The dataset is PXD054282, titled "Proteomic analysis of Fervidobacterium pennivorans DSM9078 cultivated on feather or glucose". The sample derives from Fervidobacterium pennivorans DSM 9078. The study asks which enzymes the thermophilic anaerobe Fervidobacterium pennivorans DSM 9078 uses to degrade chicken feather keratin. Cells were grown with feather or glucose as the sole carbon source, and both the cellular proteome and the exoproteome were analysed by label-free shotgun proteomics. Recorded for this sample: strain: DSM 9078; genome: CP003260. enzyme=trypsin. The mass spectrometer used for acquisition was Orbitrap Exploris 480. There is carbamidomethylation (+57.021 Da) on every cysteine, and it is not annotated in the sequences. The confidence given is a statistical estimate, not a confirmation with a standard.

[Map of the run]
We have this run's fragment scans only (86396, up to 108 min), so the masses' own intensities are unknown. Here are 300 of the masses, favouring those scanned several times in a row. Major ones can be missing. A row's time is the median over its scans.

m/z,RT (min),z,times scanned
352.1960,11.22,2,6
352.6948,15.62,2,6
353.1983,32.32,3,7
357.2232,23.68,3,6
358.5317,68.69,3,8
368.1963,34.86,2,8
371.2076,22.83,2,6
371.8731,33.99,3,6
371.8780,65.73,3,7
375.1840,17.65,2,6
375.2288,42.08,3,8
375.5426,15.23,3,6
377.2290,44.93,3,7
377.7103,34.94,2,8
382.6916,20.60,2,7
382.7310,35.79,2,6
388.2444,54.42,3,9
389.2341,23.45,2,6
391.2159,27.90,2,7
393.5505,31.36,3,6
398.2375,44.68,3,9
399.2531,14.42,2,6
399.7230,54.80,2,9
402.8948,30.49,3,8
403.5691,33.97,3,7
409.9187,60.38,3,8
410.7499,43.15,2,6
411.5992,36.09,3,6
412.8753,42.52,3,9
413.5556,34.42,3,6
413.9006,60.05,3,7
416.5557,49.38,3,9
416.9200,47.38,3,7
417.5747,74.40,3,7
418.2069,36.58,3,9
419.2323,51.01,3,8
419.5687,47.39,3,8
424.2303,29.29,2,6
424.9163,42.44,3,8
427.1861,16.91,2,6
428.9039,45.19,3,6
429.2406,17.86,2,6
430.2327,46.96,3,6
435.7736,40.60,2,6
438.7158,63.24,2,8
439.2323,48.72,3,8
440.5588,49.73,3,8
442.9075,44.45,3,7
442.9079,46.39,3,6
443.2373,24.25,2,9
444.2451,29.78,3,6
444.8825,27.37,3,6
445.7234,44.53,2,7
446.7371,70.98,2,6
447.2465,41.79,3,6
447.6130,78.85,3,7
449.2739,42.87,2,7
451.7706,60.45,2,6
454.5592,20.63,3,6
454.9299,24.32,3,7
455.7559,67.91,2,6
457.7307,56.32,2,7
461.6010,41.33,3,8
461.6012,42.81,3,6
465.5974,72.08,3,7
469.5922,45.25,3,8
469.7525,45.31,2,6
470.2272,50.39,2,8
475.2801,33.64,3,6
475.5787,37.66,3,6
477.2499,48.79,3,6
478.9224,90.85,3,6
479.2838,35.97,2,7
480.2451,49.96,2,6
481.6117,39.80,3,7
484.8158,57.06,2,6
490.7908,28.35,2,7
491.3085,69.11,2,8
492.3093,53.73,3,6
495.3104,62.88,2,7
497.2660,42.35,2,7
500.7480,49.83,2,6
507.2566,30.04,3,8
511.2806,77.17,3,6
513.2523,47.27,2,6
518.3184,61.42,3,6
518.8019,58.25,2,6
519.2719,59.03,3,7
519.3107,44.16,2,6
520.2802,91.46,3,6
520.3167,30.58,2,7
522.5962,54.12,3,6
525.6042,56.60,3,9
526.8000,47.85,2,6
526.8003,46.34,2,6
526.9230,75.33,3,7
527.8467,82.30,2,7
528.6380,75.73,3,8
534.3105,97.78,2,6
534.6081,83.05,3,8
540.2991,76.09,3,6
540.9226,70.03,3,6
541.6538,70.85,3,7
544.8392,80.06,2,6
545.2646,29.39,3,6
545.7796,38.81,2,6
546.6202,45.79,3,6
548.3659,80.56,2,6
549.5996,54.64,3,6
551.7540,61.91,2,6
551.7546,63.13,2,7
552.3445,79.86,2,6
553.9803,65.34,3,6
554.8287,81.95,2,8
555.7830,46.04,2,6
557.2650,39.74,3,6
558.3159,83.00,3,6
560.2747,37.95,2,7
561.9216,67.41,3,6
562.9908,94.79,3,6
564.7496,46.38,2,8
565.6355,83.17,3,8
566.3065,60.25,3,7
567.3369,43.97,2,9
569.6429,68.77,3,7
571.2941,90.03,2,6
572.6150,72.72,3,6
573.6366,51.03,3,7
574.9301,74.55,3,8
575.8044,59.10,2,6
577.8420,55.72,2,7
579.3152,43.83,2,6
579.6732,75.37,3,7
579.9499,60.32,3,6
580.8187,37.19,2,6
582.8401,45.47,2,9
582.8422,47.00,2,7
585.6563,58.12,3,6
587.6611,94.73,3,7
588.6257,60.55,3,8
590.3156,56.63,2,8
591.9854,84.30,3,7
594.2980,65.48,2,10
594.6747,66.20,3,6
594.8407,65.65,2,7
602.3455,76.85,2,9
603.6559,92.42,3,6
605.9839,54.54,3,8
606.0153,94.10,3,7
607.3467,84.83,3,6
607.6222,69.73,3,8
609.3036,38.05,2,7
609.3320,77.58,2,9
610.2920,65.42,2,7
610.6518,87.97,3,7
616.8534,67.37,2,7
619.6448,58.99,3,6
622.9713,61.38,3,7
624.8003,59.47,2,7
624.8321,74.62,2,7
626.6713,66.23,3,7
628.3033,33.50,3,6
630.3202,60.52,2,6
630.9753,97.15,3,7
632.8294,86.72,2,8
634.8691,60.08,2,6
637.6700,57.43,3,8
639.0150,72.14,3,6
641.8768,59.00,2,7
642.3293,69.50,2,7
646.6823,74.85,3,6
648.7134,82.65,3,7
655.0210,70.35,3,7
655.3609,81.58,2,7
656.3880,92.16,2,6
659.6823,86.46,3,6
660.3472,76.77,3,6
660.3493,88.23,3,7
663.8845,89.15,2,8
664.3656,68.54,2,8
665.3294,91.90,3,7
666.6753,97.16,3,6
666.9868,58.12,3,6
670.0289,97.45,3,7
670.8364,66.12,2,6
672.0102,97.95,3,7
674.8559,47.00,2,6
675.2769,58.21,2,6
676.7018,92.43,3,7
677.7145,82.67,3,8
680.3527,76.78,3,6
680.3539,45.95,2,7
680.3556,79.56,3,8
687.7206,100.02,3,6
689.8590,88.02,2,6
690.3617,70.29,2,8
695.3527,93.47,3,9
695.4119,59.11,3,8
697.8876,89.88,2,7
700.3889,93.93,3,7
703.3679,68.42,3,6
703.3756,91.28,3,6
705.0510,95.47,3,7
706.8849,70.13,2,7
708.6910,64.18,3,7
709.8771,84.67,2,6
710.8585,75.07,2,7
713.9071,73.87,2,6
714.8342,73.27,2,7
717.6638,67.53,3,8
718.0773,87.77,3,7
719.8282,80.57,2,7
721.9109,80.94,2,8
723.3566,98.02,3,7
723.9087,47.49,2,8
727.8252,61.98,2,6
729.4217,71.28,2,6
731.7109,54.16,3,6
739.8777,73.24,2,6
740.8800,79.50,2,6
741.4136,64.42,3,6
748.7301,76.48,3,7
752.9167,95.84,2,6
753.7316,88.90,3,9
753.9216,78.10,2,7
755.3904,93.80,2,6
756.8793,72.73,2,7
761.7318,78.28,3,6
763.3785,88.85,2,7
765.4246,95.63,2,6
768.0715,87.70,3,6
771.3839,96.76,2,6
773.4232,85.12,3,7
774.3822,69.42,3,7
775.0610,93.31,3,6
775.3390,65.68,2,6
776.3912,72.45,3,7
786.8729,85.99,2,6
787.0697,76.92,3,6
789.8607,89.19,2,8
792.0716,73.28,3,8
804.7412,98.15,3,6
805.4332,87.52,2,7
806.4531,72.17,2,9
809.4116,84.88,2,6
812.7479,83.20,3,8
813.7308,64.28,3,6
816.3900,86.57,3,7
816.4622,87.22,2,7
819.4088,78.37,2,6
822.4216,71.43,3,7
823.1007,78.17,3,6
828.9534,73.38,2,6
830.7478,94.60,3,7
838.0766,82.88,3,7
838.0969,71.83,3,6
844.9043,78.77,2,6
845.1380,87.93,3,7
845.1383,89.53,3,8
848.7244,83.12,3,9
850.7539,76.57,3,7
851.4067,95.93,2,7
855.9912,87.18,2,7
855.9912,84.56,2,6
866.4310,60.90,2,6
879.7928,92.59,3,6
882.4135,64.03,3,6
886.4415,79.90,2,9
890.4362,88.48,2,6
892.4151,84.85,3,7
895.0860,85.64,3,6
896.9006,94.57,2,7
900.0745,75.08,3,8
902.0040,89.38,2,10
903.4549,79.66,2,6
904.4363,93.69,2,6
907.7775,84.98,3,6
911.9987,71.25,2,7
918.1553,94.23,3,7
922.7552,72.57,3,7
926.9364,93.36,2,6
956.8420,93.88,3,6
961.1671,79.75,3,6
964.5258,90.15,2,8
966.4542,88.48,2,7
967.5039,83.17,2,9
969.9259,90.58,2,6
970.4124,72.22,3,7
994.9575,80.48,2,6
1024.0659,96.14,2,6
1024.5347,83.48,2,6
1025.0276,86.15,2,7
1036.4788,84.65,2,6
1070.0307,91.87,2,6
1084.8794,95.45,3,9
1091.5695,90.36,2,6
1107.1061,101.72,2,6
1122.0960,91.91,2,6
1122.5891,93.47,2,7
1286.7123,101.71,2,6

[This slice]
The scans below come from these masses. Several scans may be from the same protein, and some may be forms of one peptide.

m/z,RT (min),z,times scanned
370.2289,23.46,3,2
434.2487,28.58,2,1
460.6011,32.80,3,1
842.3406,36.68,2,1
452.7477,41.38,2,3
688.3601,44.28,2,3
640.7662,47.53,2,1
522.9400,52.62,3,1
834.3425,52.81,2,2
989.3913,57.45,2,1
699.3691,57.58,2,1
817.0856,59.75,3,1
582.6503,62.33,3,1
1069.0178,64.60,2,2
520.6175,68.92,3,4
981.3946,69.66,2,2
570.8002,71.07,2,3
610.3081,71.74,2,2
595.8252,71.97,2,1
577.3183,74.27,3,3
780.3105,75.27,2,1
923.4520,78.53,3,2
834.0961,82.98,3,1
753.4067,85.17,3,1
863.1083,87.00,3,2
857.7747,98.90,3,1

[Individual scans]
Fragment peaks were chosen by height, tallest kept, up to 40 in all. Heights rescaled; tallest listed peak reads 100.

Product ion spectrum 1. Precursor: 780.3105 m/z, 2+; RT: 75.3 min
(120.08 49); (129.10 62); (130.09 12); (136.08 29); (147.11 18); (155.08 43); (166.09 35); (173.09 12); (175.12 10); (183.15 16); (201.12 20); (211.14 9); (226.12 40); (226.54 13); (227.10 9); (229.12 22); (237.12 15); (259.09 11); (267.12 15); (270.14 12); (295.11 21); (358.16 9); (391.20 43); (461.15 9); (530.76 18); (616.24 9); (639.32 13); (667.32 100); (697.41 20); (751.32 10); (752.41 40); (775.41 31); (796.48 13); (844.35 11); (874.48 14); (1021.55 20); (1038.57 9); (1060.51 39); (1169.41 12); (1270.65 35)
Matched peaks: 120.08 immonium F, 136.08 immonium Y, 166.09 y1, 226.12 int(PGA), 237.12 y2, 267.12 a2, 295.11 b2, 391.20 y4, 461.15 int(CNAD), 1169.41 b10
ID: YMICNADEGDPGAF
Chance of being right: 0.85
Protein: NADH:ubiquinone oxidoreductase, NADH-binding (51 kD) subunit (Ferpe_1118, H9UCH6)

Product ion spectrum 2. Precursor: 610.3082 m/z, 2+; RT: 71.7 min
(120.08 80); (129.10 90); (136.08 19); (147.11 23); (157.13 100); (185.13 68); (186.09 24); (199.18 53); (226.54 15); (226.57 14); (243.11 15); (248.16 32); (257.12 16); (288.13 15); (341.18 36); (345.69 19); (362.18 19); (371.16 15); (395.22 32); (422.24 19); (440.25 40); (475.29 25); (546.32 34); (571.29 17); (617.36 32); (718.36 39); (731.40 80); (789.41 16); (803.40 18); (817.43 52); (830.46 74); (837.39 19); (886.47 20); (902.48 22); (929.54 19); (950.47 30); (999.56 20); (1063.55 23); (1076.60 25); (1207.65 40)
Matched peaks: 120.08 immonium F, 186.09 b3, 243.11 b4, 886.47 b10
ID: GGAGFPTGLKWE
Chance of being right: 0.35
Protein: NADH:ubiquinone oxidoreductase, NADH-binding (51 kD) subunit (Ferpe_1118, H9UCH6), if the peptide is right

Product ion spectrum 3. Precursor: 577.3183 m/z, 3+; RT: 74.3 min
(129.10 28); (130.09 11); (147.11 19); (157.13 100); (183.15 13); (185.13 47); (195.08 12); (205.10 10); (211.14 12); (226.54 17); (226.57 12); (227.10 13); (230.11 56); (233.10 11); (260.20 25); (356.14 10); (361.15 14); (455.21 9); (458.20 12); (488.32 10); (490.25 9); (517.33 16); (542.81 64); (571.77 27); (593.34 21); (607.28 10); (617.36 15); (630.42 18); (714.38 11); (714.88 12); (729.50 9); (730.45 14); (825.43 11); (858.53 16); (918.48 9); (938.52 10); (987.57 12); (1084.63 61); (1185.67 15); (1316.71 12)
Matched peaks: 129.10 y1-H2O, 130.09 y1-NH3, 147.11 y1, 157.13 a2, 185.13 b2, 205.10 int(MT-CO), 227.10 int(PE), 230.11 int(TQ), 233.10 int(MT), 260.20 y2, 356.14 int(PEE), 361.15 int(TQM), 517.33 y4, 542.81 y9++, 593.34 y10++, 630.42 y5, 714.38 y12-NH3++, 714.88 y12-NH3++ isotope, 858.53 y7, 987.57 y8, 1084.63 y9, 1185.67 y10, 1316.71 y11
ID: ALTQMTPEEVIKEIK
Chance of being right: 0.99
Protein: NADH:ubiquinone oxidoreductase, NADH-binding (51 kD) subunit (Ferpe_1118, H9UCH6)

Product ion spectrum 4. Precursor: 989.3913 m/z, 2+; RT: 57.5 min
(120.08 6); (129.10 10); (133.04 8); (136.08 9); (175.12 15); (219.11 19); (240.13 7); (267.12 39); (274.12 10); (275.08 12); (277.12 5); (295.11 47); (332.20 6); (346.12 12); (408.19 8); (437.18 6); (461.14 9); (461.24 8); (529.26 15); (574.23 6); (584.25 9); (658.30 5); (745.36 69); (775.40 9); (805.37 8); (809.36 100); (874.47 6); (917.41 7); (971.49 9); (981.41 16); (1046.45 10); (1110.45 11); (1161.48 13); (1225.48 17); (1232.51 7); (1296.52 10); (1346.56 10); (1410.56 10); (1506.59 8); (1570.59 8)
Relative to scan 1, the neutral mass is about 418.16 Da heavier. The peaks in common include scan 1's b2. Shifted by that mass: scan 1's y1 to 584.25 (y4 here), y4 to 809.36 (y7 here).
Matched peaks: 120.08 immonium F, 133.04 immonium C(cam), 136.08 immonium Y, 175.12 y1, 219.11 int(AF), 267.12 a2, 274.12 int(IC), 275.08 int(CN), 295.11 b2, 346.12 int(CNA), 408.19 b3, 437.18 y3, 461.14 int(CNAD), 584.25 y4, 745.36 y7-CH4SO, 809.36 y7, 917.41 y9-CH4SO, 981.41 y9, 1046.45 y10-CH4SO, 1110.45 y10, 1161.48 y11-CH4SO, 1225.48 y11, 1232.51 y12-CH4SO, 1296.52 y12, 1346.56 y13-CH4SO, 1410.56 y13, 1506.59 y14-CH4SO, 1570.59 y14
ID: YMICNADEGDPGAFM(ox)DR
Chance of being right: 0.99
Protein: NADH:ubiquinone oxidoreductase, NADH-binding (51 kD) subunit (Ferpe_1118, H9UCH6)

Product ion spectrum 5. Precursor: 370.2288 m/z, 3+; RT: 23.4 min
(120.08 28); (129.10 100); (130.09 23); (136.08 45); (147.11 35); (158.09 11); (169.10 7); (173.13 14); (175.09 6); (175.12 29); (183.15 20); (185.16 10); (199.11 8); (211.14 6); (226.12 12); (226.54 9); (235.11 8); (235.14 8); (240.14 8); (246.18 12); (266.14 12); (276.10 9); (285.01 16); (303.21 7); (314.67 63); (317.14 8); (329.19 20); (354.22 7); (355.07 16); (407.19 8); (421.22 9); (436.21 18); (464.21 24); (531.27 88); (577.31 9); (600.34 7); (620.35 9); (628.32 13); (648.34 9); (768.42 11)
Matched peaks: 129.10 y1-H2O, 130.09 y1-NH3, 147.11 y1, 768.42 y6
ID: KIVEEHLLK
Chance of being right: 0.45
Lower-ranked matches: KIVEEHILK 0.45
The sequence fits with Ile and with Leu.
Protein: NADH:ubiquinone oxidoreductase, NADH-binding (51 kD) subunit (Ferpe_1118, H9UCH6)

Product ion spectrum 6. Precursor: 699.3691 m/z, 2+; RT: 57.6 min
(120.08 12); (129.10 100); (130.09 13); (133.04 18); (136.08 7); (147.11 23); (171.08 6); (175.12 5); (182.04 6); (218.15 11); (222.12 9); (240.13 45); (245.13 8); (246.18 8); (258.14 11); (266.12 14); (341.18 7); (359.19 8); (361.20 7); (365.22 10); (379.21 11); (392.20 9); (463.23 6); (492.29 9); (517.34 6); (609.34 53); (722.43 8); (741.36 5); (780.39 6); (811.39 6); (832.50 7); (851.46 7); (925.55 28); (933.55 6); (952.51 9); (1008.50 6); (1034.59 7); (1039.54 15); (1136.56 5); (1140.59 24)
Matched peaks: 120.08 immonium F, 129.10 y1-H2O, 130.09 y1-NH3, 147.11 y1, 218.15 y2, 240.13 b2-H2O, 245.13 int(PF), 258.14 b2, 341.18 b3-H2O, 359.19 b3, 365.22 y3, 392.20 int(PFF), 609.34 y5, 851.46 y7, 952.51 y8, 1039.54 y9, 1140.59 y10
ID: EKTSTEIPFFAK
Chance of being right: 0.99
Protein: NADH:ubiquinone oxidoreductase, NADH-binding (51 kD) subunit (Ferpe_1118, H9UCH6)

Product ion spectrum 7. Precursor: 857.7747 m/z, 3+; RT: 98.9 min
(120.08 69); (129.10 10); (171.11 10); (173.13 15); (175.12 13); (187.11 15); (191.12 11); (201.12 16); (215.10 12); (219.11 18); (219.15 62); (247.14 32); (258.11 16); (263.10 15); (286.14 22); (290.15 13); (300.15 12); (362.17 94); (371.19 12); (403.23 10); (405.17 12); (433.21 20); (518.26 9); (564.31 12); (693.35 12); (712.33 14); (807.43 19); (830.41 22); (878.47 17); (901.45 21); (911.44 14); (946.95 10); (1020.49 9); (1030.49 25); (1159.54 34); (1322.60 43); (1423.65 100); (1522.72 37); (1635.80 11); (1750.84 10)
Matched peaks: 129.10 y1-H2O, 173.13 a2, 201.12 b2, 403.23 y4, 807.43 y8, 878.47 y9
ID: SILEGDPHSIVEAMTIAGYAIGAQK
Chance of being right: 0.60
Protein: NADH:ubiquinone oxidoreductase, NADH-binding (51 kD) subunit (Ferpe_1118, H9UCH6), if the peptide is right

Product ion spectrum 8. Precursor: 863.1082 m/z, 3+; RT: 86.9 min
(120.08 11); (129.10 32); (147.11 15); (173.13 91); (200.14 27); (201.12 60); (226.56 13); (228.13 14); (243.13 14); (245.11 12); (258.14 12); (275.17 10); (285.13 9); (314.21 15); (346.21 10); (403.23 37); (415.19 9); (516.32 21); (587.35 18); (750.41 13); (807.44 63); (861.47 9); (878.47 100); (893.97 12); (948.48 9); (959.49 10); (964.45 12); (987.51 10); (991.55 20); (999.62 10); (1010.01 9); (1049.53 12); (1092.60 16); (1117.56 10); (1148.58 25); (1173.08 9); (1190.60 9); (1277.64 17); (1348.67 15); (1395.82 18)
Matched peaks: 129.10 y1-H2O, 147.11 y1, 173.13 a2, 201.12 b2, 243.13 int(LE), 258.14 y2-NH3, 275.17 y2, 314.21 b3, 346.21 y3, 403.23 y4, 415.19 int(LEGD), 516.32 y5, 587.35 y6, 750.41 y7, 807.44 y8, 878.47 y9, 991.55 y10, 1049.53 b10, 1092.60 y11, 1148.58 b11, 1277.64 b12, 1348.67 b13
ID: SILEGDPHSIVEAM(ox)TIAGYAIGAQK
Chance of being right: 0.99
Protein: NADH:ubiquinone oxidoreductase, NADH-binding (51 kD) subunit (Ferpe_1118, H9UCH6)
Likely also present: TKLEEFINSQPEGIVQVLVKGEK (3+, m/z 862.48): 861.47 b7, 999.62 y9, 1190.60 b10, 1395.82 y13

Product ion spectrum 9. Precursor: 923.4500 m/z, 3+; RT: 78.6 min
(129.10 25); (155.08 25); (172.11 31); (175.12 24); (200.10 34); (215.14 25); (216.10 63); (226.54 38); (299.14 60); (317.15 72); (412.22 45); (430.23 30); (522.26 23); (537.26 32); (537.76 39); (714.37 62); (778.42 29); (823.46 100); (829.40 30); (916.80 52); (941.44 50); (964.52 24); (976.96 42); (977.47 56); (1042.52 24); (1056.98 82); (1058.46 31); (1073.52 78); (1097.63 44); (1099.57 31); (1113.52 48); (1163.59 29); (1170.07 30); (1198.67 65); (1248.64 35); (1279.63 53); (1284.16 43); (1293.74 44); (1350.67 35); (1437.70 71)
Matched peaks: 172.11 int(QA-CO), 175.12 y1, 200.10 int(QA), 215.14 int(TI), 216.10 b2, 299.14 b3-H2O, 317.15 b3, 412.22 b4-H2O, 430.23 b4, 522.26 y4, 778.42 y6, 941.44 y18++, 964.52 y8, 976.96 y19++, 977.47 y19++ isotope, 1056.98 y20++, 1113.52 y21++, 1170.07 y22++, 1279.63 y11, 1350.67 y12, 1437.70 y13
ID: TNTILICAGGGCISAGEESVKQAFER
Chance of being right: 0.99
Protein: NADH:ubiquinone oxidoreductase, NADH-binding (51 kD) subunit (Ferpe_1118, H9UCH6)

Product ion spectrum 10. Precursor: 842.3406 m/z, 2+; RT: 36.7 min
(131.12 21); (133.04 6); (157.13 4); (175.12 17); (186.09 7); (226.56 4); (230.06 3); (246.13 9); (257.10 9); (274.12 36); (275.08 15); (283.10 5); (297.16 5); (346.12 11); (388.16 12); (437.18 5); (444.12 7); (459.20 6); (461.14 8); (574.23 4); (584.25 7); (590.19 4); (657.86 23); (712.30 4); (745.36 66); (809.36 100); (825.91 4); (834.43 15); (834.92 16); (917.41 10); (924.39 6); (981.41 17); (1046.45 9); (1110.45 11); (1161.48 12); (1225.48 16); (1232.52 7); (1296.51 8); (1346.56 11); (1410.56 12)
Compared with scan 4, this peptide measures about 294.10 Da lighter. Shared peaks include that scan's y3, y4, y7, y9, y10, y11, y12 and y13.
Matched peaks: 133.04 immonium C(cam), 175.12 y1, 186.09 int(NA), 246.13 a2, 274.12 b2, 275.08 int(CN), 346.12 int(CNA), 388.16 b3, 437.18 y3, 459.20 b4, 461.14 int(CNAD), 584.25 y4, 712.30 y6, 745.36 y7-CH4SO, 809.36 y7, 917.41 y9-CH4SO, 924.39 y8, 981.41 y9, 1046.45 y10-CH4SO, 1110.45 y10, 1161.48 y11-CH4SO, 1225.48 y11, 1232.52 y12-CH4SO, 1296.51 y12, 1346.56 y13-CH4SO, 1410.56 y13
ID: ICNADEGDPGAFM(ox)DR
Chance of being right: 0.99
Protein: NADH:ubiquinone oxidoreductase, NADH-binding (51 kD) subunit (Ferpe_1118, H9UCH6)

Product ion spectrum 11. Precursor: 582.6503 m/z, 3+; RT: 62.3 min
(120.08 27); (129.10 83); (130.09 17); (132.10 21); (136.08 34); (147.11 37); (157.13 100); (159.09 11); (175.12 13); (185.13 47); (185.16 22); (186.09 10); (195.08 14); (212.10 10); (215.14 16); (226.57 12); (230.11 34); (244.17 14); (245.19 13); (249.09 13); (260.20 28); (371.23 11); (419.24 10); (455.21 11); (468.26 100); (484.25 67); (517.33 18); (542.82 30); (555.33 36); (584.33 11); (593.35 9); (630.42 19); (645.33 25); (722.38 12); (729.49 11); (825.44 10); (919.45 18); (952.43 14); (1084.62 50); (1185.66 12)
Compared with scan 3, this peptide measures about 16.00 Da heavier. Recurring here: that scan's b2, y1, y2, y4, y5, y9, y9++ and y10.
Matched peaks: 129.10 y1-H2O, 130.09 y1-NH3, 147.11 y1, 157.13 a2, 185.13 b2, 260.20 y2, 371.23 y3-H2O, 455.21 int(PEEV), 517.33 y4, 542.82 y9++, 630.42 y5, 722.38 y12-NH3++, 729.49 y6, 1084.62 y9, 1185.66 y10
ID: ALTQM(ox)TPEEVIKEIK
Chance of being right: 0.99
Protein: NADH:ubiquinone oxidoreductase, NADH-binding (51 kD) subunit (Ferpe_1118, H9UCH6)

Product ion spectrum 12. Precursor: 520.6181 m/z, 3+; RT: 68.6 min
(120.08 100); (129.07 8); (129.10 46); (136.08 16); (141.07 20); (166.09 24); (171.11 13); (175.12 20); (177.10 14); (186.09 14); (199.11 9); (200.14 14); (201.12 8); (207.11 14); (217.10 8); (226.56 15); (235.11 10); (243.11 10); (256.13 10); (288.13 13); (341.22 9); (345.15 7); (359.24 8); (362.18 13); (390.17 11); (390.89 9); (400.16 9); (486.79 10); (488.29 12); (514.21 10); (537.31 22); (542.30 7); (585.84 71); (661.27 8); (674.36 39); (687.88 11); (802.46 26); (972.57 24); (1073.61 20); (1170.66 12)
Matched peaks: 120.08 immonium F, 129.07 int(GA), 171.11 int(GL), 175.12 y1, 186.09 b3, 199.11 int(PT), 243.11 b4, 256.13 int(PTG), 359.24 y3, 486.79 y8++, 488.29 y4, 537.31 y9++, 585.84 y10++, 674.36 y5, 687.88 y12++, 802.46 y6, 972.57 y8, 1073.61 y9, 1170.66 y10
ID: GGAGFPTGLKWELAR
Chance of being right: 0.99
Protein: NADH:ubiquinone oxidoreductase, NADH-binding (51 kD) subunit (Ferpe_1118, H9UCH6)

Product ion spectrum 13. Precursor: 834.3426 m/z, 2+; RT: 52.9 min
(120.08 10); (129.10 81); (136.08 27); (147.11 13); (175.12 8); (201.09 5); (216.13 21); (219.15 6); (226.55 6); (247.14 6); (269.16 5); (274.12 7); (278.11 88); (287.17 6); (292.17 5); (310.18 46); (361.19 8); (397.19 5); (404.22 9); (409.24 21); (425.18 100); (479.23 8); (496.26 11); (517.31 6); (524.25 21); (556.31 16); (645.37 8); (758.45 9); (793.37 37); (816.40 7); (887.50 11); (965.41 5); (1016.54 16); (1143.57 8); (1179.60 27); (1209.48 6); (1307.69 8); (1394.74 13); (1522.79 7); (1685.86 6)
Against scan 10, the neutral mass is about 16.00 Da lighter. Shared peaks include that scan's b2 and y1. Shifted by that mass: that scan's y7 to 793.37, y9 to 965.41, y11 to 1209.48.
Matched peaks: 120.08 immonium F, 175.12 y1, 274.12 b2, 397.19 y7++, 793.37 y7, 965.41 y9, 1209.48 y11
ID: ICNADEGDPGAFMDR
Chance of being right: 0.80
Protein: NADH:ubiquinone oxidoreductase, NADH-binding (51 kD) subunit (Ferpe_1118, H9UCH6), if the peptide is right

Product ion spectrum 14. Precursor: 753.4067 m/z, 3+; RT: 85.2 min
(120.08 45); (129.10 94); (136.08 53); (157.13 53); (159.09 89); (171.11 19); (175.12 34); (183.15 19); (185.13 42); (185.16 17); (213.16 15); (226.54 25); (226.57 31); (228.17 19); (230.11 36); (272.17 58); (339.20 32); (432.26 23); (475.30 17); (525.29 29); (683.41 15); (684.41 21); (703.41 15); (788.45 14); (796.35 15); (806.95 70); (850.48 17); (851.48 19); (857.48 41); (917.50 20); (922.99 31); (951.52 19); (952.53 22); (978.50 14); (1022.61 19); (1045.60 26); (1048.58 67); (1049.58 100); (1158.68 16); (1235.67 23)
Compared with scan 3, this peptide measures about 528.27 Da heavier. The peaks in common include scan 3's b2. Moved by the same mass, divided by the ion's charge: scan 3's y2 to 788.45 (y7 here), y4 to 1045.60 (y9 here), y5 to 1158.68 (y10 here), y9++ to 806.95 (y14++ here), y10++ to 857.48 (y15++ here).
Matched peaks: 157.13 a2, 175.12 y1, 185.13 b2, 432.26 y4, 788.45 y7, 806.95 y14++, 857.48 y15++, 917.50 y8, 922.99 y16++, 978.50 y17-NH3++, 1045.60 y9, 1158.68 y10
ID: ALTQMTPEEVIKEIKDSGLR
Chance of being right: 0.99
Protein: NADH:ubiquinone oxidoreductase, NADH-binding (51 kD) subunit (Ferpe_1118, H9UCH6)
Likely also present: VKIDVQPLQWPTFLDATKR (3+, m/z 752.42): 228.17 b2, 475.30 y4, 683.41 b6, 703.41 y6, 850.48 y7, 951.52 y8, 1048.58 y9

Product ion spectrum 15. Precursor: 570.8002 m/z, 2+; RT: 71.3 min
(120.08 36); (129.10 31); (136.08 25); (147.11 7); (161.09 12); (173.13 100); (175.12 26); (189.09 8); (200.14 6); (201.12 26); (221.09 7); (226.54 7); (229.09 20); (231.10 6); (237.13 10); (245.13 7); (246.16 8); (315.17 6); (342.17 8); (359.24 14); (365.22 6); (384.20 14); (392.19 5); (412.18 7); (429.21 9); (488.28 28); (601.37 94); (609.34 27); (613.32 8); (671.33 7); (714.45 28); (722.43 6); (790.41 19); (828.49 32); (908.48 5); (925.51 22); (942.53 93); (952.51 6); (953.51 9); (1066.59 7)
Compared with scan 6, the neutral mass is about 257.14 Da lighter. Shared peaks include scan 6's y1, y3, y5 and y8.
Matched peaks: 120.08 immonium F, 129.10 y1-H2O, 147.11 y1, 161.09 a2, 189.09 b2, 200.14 y2-H2O, 201.12 y2-NH3, 365.22 y3, 609.34 y5, 722.43 y6, 952.51 y8
ID: TSTEIPFFAK
Chance of being right: 0.99
Protein: NADH:ubiquinone oxidoreductase, NADH-binding (51 kD) subunit (Ferpe_1118, H9UCH6)

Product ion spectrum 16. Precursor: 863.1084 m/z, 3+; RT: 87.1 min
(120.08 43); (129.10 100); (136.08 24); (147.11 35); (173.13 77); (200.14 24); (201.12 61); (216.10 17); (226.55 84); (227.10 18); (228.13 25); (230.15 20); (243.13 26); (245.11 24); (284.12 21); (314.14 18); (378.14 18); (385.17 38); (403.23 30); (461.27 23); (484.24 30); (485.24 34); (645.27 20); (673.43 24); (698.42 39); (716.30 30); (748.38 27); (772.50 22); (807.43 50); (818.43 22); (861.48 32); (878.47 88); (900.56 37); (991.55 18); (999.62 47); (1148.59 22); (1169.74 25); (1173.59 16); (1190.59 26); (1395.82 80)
The same precursor as scan 8 and at about the same time. Shared peaks include that scan's b2, b11, y1, y4, y8, y9 and y10.
Matched peaks: 129.10 y1-H2O, 136.08 immonium Y, 147.11 y1, 173.13 a2, 201.12 b2, 403.23 y4, 807.43 y8, 878.47 y9, 991.55 y10, 1148.59 b11
ID: SILEGDPHSIVEAM(ox)TIAGYAIGAQK
Chance of being right: 0.90
Protein: NADH:ubiquinone oxidoreductase, NADH-binding (51 kD) subunit (Ferpe_1118, H9UCH6)
Likely also present: TKLEEFINSQPEGIVQVLVKGEK (3+, m/z 862.48): 230.15 b2, 461.27 y4, 673.43 y6, 748.38 b6, 900.56 y8, 999.62 y9, 1395.82 y13

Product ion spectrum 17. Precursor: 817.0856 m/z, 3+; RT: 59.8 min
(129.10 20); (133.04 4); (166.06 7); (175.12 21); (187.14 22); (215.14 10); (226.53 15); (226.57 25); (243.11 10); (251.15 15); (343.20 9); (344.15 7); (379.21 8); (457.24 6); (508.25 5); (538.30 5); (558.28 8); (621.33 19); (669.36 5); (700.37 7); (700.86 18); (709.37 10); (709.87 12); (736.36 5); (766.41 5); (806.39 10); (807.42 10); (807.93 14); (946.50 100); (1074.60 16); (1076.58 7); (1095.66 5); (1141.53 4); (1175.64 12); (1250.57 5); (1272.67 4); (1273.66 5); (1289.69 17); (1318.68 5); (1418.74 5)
Matched peaks: 129.10 y1-H2O, 133.04 immonium C(cam), 806.39 y8, 1250.57 y13
ID: ALKTNTILICAGGGCISAGEESVK
Chance of being right: 0.60
Protein: NADH:ubiquinone oxidoreductase, NADH-binding (51 kD) subunit (Ferpe_1118, H9UCH6), if the peptide is right

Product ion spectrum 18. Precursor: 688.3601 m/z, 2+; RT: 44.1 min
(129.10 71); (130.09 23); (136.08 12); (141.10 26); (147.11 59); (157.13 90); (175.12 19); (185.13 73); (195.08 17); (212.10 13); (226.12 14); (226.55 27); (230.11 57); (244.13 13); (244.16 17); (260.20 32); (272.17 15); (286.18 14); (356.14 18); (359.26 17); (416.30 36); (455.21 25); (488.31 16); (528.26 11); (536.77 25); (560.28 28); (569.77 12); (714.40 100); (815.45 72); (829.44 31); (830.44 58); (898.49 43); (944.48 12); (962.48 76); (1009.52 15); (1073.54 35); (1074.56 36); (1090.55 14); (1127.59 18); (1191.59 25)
Relative to scan 11, the neutral mass is about 370.22 Da lighter. Recurring here: scan 11's b2, y1 and y2. Shifted by that mass: scan 11's y6 to 359.26 (y3 here), y9 to 714.40 (y6 here), y10 to 815.45 (y7 here).
Matched peaks: 129.10 y1-H2O, 130.09 y1-NH3, 147.11 y1, 157.13 a2, 185.13 b2, 212.10 int(TQ-H2O), 230.11 int(TQ), 260.20 y2, 286.18 b3, 356.14 int(PEE), 359.26 y3, 455.21 int(PEEV), 488.31 y4, 536.77 y9-H2O++, 714.40 y6, 815.45 y7, 898.49 y8-CH4SO, 944.48 y8-H2O, 962.48 y8, 1090.55 y9, 1127.59 y10-CH4SO, 1191.59 y10
ID: ALTQM(ox)TPEEVIK
Chance of being right: 0.99
Protein: NADH:ubiquinone oxidoreductase, NADH-binding (51 kD) subunit (Ferpe_1118, H9UCH6)

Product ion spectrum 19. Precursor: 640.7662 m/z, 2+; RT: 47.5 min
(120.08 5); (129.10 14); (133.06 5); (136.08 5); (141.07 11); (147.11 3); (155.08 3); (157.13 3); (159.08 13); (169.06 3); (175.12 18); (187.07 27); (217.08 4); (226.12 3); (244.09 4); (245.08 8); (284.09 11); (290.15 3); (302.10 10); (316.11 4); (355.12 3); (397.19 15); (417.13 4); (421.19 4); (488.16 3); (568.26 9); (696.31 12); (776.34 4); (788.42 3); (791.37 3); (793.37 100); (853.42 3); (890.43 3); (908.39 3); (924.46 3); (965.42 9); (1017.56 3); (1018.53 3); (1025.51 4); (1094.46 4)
Matched peaks: 120.08 immonium F, 155.08 int(PG), 159.08 a2, 169.06 b2-H2O, 175.12 y1, 187.07 b2, 217.08 int(DE-CO), 226.12 int(PGA), 245.08 int(DE), 284.09 int(DEG-H2O), 290.15 y2, 302.10 int(DEG), 316.11 b3, 355.12 b4-H2O, 397.19 y7++, 417.13 int(DEGD), 421.19 y3, 488.16 b5, 568.26 y4, 696.31 y6, 776.34 y7-NH3, 793.37 y7, 908.39 y8, 965.42 y9, 1094.46 y10
ID: ADEGDPGAFMDR
Chance of being right: 0.99
Protein: NADH:ubiquinone oxidoreductase, NADH-binding (51 kD) subunit (Ferpe_1118, H9UCH6)

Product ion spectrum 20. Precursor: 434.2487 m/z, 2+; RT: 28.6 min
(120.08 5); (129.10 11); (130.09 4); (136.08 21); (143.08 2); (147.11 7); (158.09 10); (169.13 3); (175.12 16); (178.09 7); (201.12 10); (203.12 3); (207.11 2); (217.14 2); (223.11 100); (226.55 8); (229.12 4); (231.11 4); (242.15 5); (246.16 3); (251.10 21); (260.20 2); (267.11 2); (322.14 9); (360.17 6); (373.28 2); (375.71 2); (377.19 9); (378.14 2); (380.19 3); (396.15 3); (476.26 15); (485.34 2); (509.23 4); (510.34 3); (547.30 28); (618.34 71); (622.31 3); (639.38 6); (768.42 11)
Matched peaks: 129.10 y1-H2O, 130.09 y1-NH3, 147.11 y1, 201.12 a2, 260.20 y2, 373.28 y3, 375.71 y6-H2O++, 510.34 y4, 639.38 y5, 768.42 y6
ID: VEEHILK
Chance of being right: 0.45
Lower-ranked matches: VEEHLLK 0.45
The sequence fits with Ile and with Leu.
Protein: NADH:ubiquinone oxidoreductase, NADH-binding (51 kD) subunit (Ferpe_1118, H9UCH6)

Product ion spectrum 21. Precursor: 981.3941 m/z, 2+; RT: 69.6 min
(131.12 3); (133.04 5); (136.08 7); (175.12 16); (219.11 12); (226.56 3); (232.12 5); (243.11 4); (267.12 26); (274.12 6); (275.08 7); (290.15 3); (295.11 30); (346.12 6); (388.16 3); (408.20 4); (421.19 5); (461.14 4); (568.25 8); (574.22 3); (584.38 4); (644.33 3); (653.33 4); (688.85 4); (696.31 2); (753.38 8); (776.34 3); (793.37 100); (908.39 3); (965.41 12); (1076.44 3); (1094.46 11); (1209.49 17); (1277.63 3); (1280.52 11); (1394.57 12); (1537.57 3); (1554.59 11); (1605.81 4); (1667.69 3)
Against scan 4, the neutral mass is about 15.99 Da lighter. Shared peaks include scan 4's b2, b3 and y1. Shifted by that mass: that scan's y3 to 421.19, y4 to 568.25, y7 to 793.37, y9 to 965.41, y10 to 1094.46.
Matched peaks: 133.04 immonium C(cam), 136.08 immonium Y, 175.12 y1, 219.11 int(AF), 267.12 a2, 274.12 int(IC), 275.08 int(CN), 290.15 y2, 295.11 b2, 346.12 int(CNA), 388.16 int(ICN), 408.20 b3, 421.19 y3, 461.14 int(CNAD), 568.25 y4, 696.31 y6, 776.34 y7-NH3, 793.37 y7, 908.39 y8, 965.41 y9, 1076.44 y10-H2O, 1094.46 y10, 1209.49 y11, 1280.52 y12, 1394.57 y13, 1537.57 y14-NH3, 1554.59 y14, 1667.69 y15
ID: YMICNADEGDPGAFMDR
Chance of being right: 0.99
Protein: NADH:ubiquinone oxidoreductase, NADH-binding (51 kD) subunit (Ferpe_1118, H9UCH6)

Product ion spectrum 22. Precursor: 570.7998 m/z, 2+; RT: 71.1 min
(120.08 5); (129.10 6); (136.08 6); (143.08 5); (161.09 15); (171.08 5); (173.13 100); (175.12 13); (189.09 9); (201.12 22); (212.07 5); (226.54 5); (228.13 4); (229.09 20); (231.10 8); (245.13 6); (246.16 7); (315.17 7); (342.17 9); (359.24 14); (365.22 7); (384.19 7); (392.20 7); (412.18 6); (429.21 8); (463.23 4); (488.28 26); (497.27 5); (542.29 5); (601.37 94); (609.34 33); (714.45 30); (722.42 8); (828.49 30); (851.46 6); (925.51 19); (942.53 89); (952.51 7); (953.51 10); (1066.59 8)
Same precursor as scan 15 and at about the same time. The peaks in common include scan 15's b2, y3, y5, y6 and y8.
Matched peaks: 120.08 immonium F, 129.10 y1-H2O, 161.09 a2, 171.08 b2-H2O, 189.09 b2, 201.12 y2-NH3, 365.22 y3, 609.34 y5, 722.42 y6, 851.46 y7, 952.51 y8
ID: TSTEIPFFAK
Chance of being right: 0.99
Protein: NADH:ubiquinone oxidoreductase, NADH-binding (51 kD) subunit (Ferpe_1118, H9UCH6)

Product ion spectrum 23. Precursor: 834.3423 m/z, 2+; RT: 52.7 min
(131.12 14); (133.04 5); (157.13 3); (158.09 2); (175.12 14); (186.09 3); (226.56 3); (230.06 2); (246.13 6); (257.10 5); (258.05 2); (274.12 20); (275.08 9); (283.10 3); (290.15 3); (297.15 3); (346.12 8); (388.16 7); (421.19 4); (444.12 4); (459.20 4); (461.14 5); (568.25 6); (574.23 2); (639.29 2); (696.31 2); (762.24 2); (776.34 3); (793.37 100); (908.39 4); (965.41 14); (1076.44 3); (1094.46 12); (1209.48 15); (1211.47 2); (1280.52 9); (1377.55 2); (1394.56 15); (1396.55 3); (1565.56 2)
Relative to scan 10, this peptide measures about 16.00 Da lighter. The peaks in common include scan 10's b2, b3, b4 and y1. Shifted by that mass: that scan's y3 to 421.19, y4 to 568.25, y6 to 696.31, y7 to 793.37, y8 to 908.39.
Matched peaks: 133.04 immonium C(cam), 158.09 y1-NH3, 175.12 y1, 186.09 int(NA), 246.13 a2, 274.12 b2, 275.08 int(CN), 290.15 y2, 346.12 int(CNA), 388.16 b3, 421.19 y3, 459.20 b4, 461.14 int(CNAD), 568.25 y4, 574.23 b5, 639.29 y5, 696.31 y6, 776.34 y7-NH3, 793.37 y7, 908.39 y8, 965.41 y9, 1076.44 y10-H2O, 1094.46 y10, 1209.48 y11, 1280.52 y12, 1377.55 y13-NH3, 1394.56 y13
ID: ICNADEGDPGAFMDR
Chance of being right: 0.99
Protein: NADH:ubiquinone oxidoreductase, NADH-binding (51 kD) subunit (Ferpe_1118, H9UCH6)

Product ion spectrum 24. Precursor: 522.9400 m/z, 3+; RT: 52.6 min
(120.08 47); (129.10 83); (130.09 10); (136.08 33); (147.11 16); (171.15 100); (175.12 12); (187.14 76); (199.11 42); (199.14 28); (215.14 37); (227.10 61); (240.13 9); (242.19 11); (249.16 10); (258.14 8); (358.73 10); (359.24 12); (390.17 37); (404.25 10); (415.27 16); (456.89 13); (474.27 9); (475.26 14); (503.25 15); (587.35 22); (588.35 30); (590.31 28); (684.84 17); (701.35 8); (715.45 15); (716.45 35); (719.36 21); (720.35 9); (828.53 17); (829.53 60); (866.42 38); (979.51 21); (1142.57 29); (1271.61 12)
Matched peaks: 120.08 immonium F, 129.10 y1-H2O, 130.09 y1-NH3, 136.08 immonium Y, 147.11 y1, 171.15 a2, 199.14 b2, 258.14 y2-H2O, 390.17 int(PEY), 404.25 y3, 456.89 y11+++, 503.25 int(PEYL), 590.31 y5, 684.84 y11++, 701.35 y6-H2O, 719.36 y6, 866.42 y7, 979.51 y8, 1142.57 y9, 1271.61 y10
ID: VVPEYLFEGEKEK
Chance of being right: 0.99
Protein: NADH:ubiquinone oxidoreductase, NADH-binding (51 kD) subunit (Ferpe_1118, H9UCH6)
Likely also present: TILKLDLAR (2+, m/z 521.83): 175.12 y1, 215.14 b2, 359.24 y3, 474.27 y4, 587.35 y5, 715.45 y6, 828.53 y7

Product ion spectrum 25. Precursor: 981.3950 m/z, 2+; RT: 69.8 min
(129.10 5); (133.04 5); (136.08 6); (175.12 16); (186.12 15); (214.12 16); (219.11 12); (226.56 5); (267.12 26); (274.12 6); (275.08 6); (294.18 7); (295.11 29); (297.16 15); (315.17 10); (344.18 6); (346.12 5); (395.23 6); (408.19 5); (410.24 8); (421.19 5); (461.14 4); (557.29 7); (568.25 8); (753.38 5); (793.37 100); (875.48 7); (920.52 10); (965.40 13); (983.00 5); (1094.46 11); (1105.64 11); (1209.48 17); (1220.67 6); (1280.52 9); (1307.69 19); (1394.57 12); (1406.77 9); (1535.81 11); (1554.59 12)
Same precursor as scan 21 and at about the same time. Shared peaks include scan 21's y4, y7, y9, y10, y11, y12, y13 and y14.
Matched peaks: 133.04 immonium C(cam), 136.08 immonium Y, 175.12 y1, 219.11 int(AF), 267.12 a2, 274.12 int(IC), 275.08 int(CN), 295.11 b2, 346.12 int(CNA), 408.19 b3, 421.19 y3, 461.14 int(CNAD), 568.25 y4, 793.37 y7, 965.40 y9, 1094.46 y10, 1209.48 y11, 1280.52 y12, 1394.57 y13, 1554.59 y14
ID: YMICNADEGDPGAFMDR
Chance of being right: 0.99
Protein: NADH:ubiquinone oxidoreductase, NADH-binding (51 kD) subunit (Ferpe_1118, H9UCH6)

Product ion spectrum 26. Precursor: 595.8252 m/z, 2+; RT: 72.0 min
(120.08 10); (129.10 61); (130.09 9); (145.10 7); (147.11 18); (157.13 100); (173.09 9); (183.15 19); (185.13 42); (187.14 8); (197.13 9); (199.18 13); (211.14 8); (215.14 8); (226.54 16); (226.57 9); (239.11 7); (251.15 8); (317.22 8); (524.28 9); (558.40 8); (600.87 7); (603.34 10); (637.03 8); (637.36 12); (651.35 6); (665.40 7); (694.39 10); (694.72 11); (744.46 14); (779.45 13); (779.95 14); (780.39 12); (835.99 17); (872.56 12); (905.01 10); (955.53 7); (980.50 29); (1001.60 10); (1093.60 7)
Matched peaks: 183.15 a2, 211.14 b2, 651.35 y5, 780.39 y6, 980.50 y8, 1093.60 y9
ID: PLSIEEYIAR
Chance of being right: 0.70
Protein: NADH:ubiquinone oxidoreductase, NADH-binding (51 kD) subunit (Ferpe_1118, H9UCH6), if the peptide is right

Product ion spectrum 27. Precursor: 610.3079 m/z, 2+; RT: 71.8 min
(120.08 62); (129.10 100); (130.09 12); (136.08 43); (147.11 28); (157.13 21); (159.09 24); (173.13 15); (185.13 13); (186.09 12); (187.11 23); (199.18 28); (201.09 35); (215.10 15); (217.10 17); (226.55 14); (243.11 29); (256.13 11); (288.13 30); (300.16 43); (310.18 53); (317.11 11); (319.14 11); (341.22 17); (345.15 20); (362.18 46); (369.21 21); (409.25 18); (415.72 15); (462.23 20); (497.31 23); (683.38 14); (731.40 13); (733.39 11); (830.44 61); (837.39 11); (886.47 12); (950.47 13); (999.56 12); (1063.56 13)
Compared with scan 12, this peptide measures about 340.23 Da lighter. Shared peaks include scan 12's b3 and b4. Shifted by that mass, divided by the ion's charge: that scan's y6 to 462.23 (y3 here), y9 to 733.39 (y6 here), y10 to 830.44 (y7 here), y10++ to 415.72 (y7++ here).
Matched peaks: 120.08 immonium F, 159.09 immonium W, 186.09 b3, 243.11 b4, 256.13 int(PTG), 369.21 int(PTGL), 415.72 y7++, 462.23 y3, 497.31 int(PTGLK), 683.38 int(PTGLKW), 733.39 y6, 830.44 y7, 886.47 b10
ID: GGAGFPTGLKWE
Chance of being right: 0.99
Protein: NADH:ubiquinone oxidoreductase, NADH-binding (51 kD) subunit (Ferpe_1118, H9UCH6)

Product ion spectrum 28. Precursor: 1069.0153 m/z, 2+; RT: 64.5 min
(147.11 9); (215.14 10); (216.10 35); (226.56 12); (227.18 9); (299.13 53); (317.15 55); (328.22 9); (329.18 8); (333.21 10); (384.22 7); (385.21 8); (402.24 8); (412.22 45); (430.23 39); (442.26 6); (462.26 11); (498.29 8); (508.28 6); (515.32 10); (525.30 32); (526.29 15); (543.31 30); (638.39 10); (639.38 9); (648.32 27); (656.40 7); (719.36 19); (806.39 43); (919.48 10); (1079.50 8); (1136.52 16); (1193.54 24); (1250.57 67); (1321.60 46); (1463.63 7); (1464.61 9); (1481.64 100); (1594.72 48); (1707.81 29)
Compared with scan 9, the neutral mass is about 631.31 Da lighter. Shared peaks include that scan's b2, b3 and b4. Moved by the same mass: that scan's y6 to 147.11 (y1 here), y8 to 333.21 (y3 here), y11 to 648.32 (y6 here), y12 to 719.36 (y7 here), y13 to 806.39 (y8 here).
Matched peaks: 147.11 y1, 215.14 int(TI), 216.10 b2, 227.18 int(IL), 299.13 b3-H2O, 317.15 b3, 328.22 int(TIL), 329.18 int(NTI), 333.21 y3, 402.24 a4, 412.22 b4-H2O, 430.23 b4, 442.26 int(NTIL), 462.26 y4, 515.32 a5, 525.30 b5-H2O, 543.31 b5, 638.39 b6-H2O, 639.38 b6-NH3, 648.32 y6, 656.40 b6, 719.36 y7, 806.39 y8, 919.48 y9, 1079.50 y10, 1136.52 y11, 1193.54 y12, 1250.57 y13, 1321.60 y14, 1463.63 y15-H2O, 1464.61 y15-NH3, 1481.64 y15, 1594.72 y16, 1707.81 y17
ID: TNTILICAGGGCISAGEESVK
Chance of being right: 0.99
Protein: NADH:ubiquinone oxidoreductase, NADH-binding (51 kD) subunit (Ferpe_1118, H9UCH6)

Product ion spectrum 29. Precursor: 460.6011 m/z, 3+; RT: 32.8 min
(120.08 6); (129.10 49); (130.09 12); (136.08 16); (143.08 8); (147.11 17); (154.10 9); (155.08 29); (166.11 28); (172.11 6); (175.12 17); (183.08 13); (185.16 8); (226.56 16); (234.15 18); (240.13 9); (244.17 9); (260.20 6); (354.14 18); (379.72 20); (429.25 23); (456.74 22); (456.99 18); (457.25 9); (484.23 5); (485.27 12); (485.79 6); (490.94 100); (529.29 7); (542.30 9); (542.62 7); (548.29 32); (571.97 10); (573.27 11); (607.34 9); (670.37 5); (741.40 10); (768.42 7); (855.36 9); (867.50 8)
Matched peaks: 129.10 y1-H2O, 130.09 y1-NH3, 143.08 b2, 147.11 y1, 260.20 y2, 768.42 y6, 867.50 y7
ID: AAEKIVEEHILK
Chance of being right: 0.90
Protein: NADH:ubiquinone oxidoreductase, NADH-binding (51 kD) subunit (Ferpe_1118, H9UCH6)

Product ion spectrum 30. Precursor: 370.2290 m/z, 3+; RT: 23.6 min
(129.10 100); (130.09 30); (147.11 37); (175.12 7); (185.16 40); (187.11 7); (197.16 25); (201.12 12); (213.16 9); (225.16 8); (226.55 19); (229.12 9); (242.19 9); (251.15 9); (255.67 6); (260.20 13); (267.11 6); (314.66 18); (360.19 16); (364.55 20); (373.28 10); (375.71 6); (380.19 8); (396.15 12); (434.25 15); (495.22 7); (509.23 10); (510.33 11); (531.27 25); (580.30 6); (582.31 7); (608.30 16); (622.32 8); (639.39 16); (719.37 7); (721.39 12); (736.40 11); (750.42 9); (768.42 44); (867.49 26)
Matched peaks: 129.10 y1-H2O, 130.09 y1-NH3, 147.11 y1, 185.16 int(IV-CO), 201.12 int(VE-CO), 213.16 int(IV), 225.16 b2-NH3, 229.12 int(VE), 242.19 b2, 251.15 int(HL), 255.67 y4++, 260.20 y2, 267.11 int(EH), 360.19 b6-NH3++, 364.55 prec-NH3+++, 373.28 y3, 375.71 y6-H2O++, 380.19 int(EHL), 396.15 int(EEH), 434.25 y7++, 509.23 int(EEHL), 510.33 y4, 582.31 b5-NH3, 639.39 y5, 719.37 b6-NH3, 736.40 b6, 750.42 y6-H2O, 768.42 y6, 867.49 y7
ID: KIVEEHLLK
Chance of being right: 0.50
Lower-ranked matches: KIVEEHILK 0.50
The sequence fits with Ile and with Leu.
Protein: NADH:ubiquinone oxidoreductase, NADH-binding (51 kD) subunit (Ferpe_1118, H9UCH6)

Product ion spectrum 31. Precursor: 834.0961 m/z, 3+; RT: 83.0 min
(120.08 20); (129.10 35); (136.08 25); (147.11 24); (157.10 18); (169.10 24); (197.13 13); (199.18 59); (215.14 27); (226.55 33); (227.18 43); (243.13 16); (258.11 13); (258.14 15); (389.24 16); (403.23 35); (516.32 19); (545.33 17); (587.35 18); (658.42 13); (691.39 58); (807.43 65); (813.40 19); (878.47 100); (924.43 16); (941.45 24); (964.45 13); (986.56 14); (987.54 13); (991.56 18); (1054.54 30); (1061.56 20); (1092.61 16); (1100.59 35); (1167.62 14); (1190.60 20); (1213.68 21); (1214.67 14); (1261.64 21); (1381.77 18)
Relative to scan 8, this peptide measures about 87.04 Da lighter. The peaks in common include that scan's y1, y4, y5, y6, y8, y9, y10 and y11. Moved by the same mass: that scan's b3 to 227.18 (b2 here), b11 to 1061.56 (b10 here), b12 to 1190.60 (b11 here), b13 to 1261.64 (b12 here).
Matched peaks: 129.10 y1-H2O, 136.08 immonium Y, 147.11 y1, 197.13 int(TI-H2O), 199.18 a2, 215.14 int(TI), 227.18 b2, 243.13 int(LE), 258.14 y2-NH3, 403.23 y4, 516.32 y5, 587.35 y6, 807.43 y8, 878.47 y9, 991.56 y10, 1061.56 b10, 1092.61 y11, 1190.60 b11, 1261.64 b12
ID: ILEGDPHSIVEAM(ox)TIAGYAIGAQK
Chance of being right: 0.99
Protein: NADH:ubiquinone oxidoreductase, NADH-binding (51 kD) subunit (Ferpe_1118, H9UCH6)

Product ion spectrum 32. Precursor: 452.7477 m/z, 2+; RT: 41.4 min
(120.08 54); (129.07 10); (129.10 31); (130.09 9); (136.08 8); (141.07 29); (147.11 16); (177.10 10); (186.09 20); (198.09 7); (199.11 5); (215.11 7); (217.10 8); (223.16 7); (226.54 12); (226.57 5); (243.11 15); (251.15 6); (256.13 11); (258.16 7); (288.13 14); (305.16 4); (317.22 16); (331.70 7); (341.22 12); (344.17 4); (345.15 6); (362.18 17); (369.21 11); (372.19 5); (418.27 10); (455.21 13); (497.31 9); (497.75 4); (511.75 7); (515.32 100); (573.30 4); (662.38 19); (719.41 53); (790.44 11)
Relative to scan 27, this peptide measures about 315.12 Da lighter. Shared peaks include that scan's b3 and b4. Shifted by that mass, divided by the ion's charge: that scan's y3 to 147.11 (y1 here), y6 to 418.27 (y4 here), y7 to 515.32 (y5 here), y7++ to 258.16 (y5++ here).
Matched peaks: 120.08 immonium F, 129.07 int(GA), 129.10 y1-H2O, 130.09 y1-NH3, 147.11 y1, 186.09 b3, 199.11 int(PT), 215.11 a4, 243.11 b4, 256.13 int(PTG), 258.16 y5++, 317.22 y3, 331.70 y6++, 369.21 int(PTGL), 418.27 y4, 497.31 y5-H2O, 515.32 y5, 662.38 y6, 719.41 y7
ID: GGAGFPTGLK
Chance of being right: 0.99
Protein: NADH:ubiquinone oxidoreductase, NADH-binding (51 kD) subunit (Ferpe_1118, H9UCH6)

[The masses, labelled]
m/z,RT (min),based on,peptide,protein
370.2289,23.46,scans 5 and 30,KIVEEHLLK (I or L uncertain),"NADH:ubiquinone oxidoreductase, NADH-binding (51 kD) subunit (H9UCH6)"
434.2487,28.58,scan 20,VEEHILK (I or L uncertain),"NADH:ubiquinone oxidoreductase, NADH-binding (51 kD) subunit (H9UCH6)"
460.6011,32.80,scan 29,AAEKIVEEHILK,"NADH:ubiquinone oxidoreductase, NADH-binding (51 kD) subunit (H9UCH6)"
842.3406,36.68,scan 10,ICNADEGDPGAFM(ox)DR,"NADH:ubiquinone oxidoreductase, NADH-binding (51 kD) subunit (H9UCH6)"
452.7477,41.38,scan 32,GGAGFPTGLK,"NADH:ubiquinone oxidoreductase, NADH-binding (51 kD) subunit (H9UCH6)"
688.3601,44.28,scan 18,ALTQM(ox)TPEEVIK,"NADH:ubiquinone oxidoreductase, NADH-binding (51 kD) subunit (H9UCH6)"
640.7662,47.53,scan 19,ADEGDPGAFMDR,"NADH:ubiquinone oxidoreductase, NADH-binding (51 kD) subunit (H9UCH6)"
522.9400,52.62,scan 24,VVPEYLFEGEKEK,"NADH:ubiquinone oxidoreductase, NADH-binding (51 kD) subunit (H9UCH6)"
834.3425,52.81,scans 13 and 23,ICNADEGDPGAFMDR,"NADH:ubiquinone oxidoreductase, NADH-binding (51 kD) subunit (H9UCH6)"
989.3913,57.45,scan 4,YMICNADEGDPGAFM(ox)DR,"NADH:ubiquinone oxidoreductase, NADH-binding (51 kD) subunit (H9UCH6)"
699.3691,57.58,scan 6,EKTSTEIPFFAK,"NADH:ubiquinone oxidoreductase, NADH-binding (51 kD) subunit (H9UCH6)"
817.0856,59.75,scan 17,ALKTNTILICAGGGCISAGEESVK (uncertain),"NADH:ubiquinone oxidoreductase, NADH-binding (51 kD) subunit (H9UCH6), if the peptide is right"
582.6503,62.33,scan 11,ALTQM(ox)TPEEVIKEIK,"NADH:ubiquinone oxidoreductase, NADH-binding (51 kD) subunit (H9UCH6)"
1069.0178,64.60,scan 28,TNTILICAGGGCISAGEESVK,"NADH:ubiquinone oxidoreductase, NADH-binding (51 kD) subunit (H9UCH6)"
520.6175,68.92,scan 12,GGAGFPTGLKWELAR,"NADH:ubiquinone oxidoreductase, NADH-binding (51 kD) subunit (H9UCH6)"
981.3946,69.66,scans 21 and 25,YMICNADEGDPGAFMDR,"NADH:ubiquinone oxidoreductase, NADH-binding (51 kD) subunit (H9UCH6)"
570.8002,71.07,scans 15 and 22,TSTEIPFFAK,"NADH:ubiquinone oxidoreductase, NADH-binding (51 kD) subunit (H9UCH6)"
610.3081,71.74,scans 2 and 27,GGAGFPTGLKWE,"NADH:ubiquinone oxidoreductase, NADH-binding (51 kD) subunit (H9UCH6)"
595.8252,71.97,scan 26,PLSIEEYIAR (uncertain),"NADH:ubiquinone oxidoreductase, NADH-binding (51 kD) subunit (H9UCH6), if the peptide is right"
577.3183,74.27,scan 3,ALTQMTPEEVIKEIK,"NADH:ubiquinone oxidoreductase, NADH-binding (51 kD) subunit (H9UCH6)"
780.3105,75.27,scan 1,YMICNADEGDPGAF,"NADH:ubiquinone oxidoreductase, NADH-binding (51 kD) subunit (H9UCH6)"
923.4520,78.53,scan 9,TNTILICAGGGCISAGEESVKQAFER,"NADH:ubiquinone oxidoreductase, NADH-binding (51 kD) subunit (H9UCH6)"
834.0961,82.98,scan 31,ILEGDPHSIVEAM(ox)TIAGYAIGAQK,"NADH:ubiquinone oxidoreductase, NADH-binding (51 kD) subunit (H9UCH6)"
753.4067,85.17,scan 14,ALTQMTPEEVIKEIKDSGLR,"NADH:ubiquinone oxidoreductase, NADH-binding (51 kD) subunit (H9UCH6)"
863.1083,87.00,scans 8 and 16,SILEGDPHSIVEAM(ox)TIAGYAIGAQK,"NADH:ubiquinone oxidoreductase, NADH-binding (51 kD) subunit (H9UCH6)"
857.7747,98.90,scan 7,SILEGDPHSIVEAMTIAGYAIGAQK (uncertain),"NADH:ubiquinone oxidoreductase, NADH-binding (51 kD) subunit (H9UCH6), if the peptide is right"

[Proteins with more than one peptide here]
- Scans 1, 3, 4, 5, 6, 8, 9, 10, 11, 12, 14, 15, 16, 18, 19, 20, 21, 22, 23, 24, 25, 27, 28, 29, 30, 31 and 32: 20 peptides of NADH:ubiquinone oxidoreductase, NADH-binding (51 kD) subunit (Ferpe_1118, H9UCH6). These scans cover residues 5-30, 74-85, 88-100, 105-116, 148-167, 170-184 and 192-233 of its 609 residues. Scans 2, 7, 13, 17 and 26 may belong here too.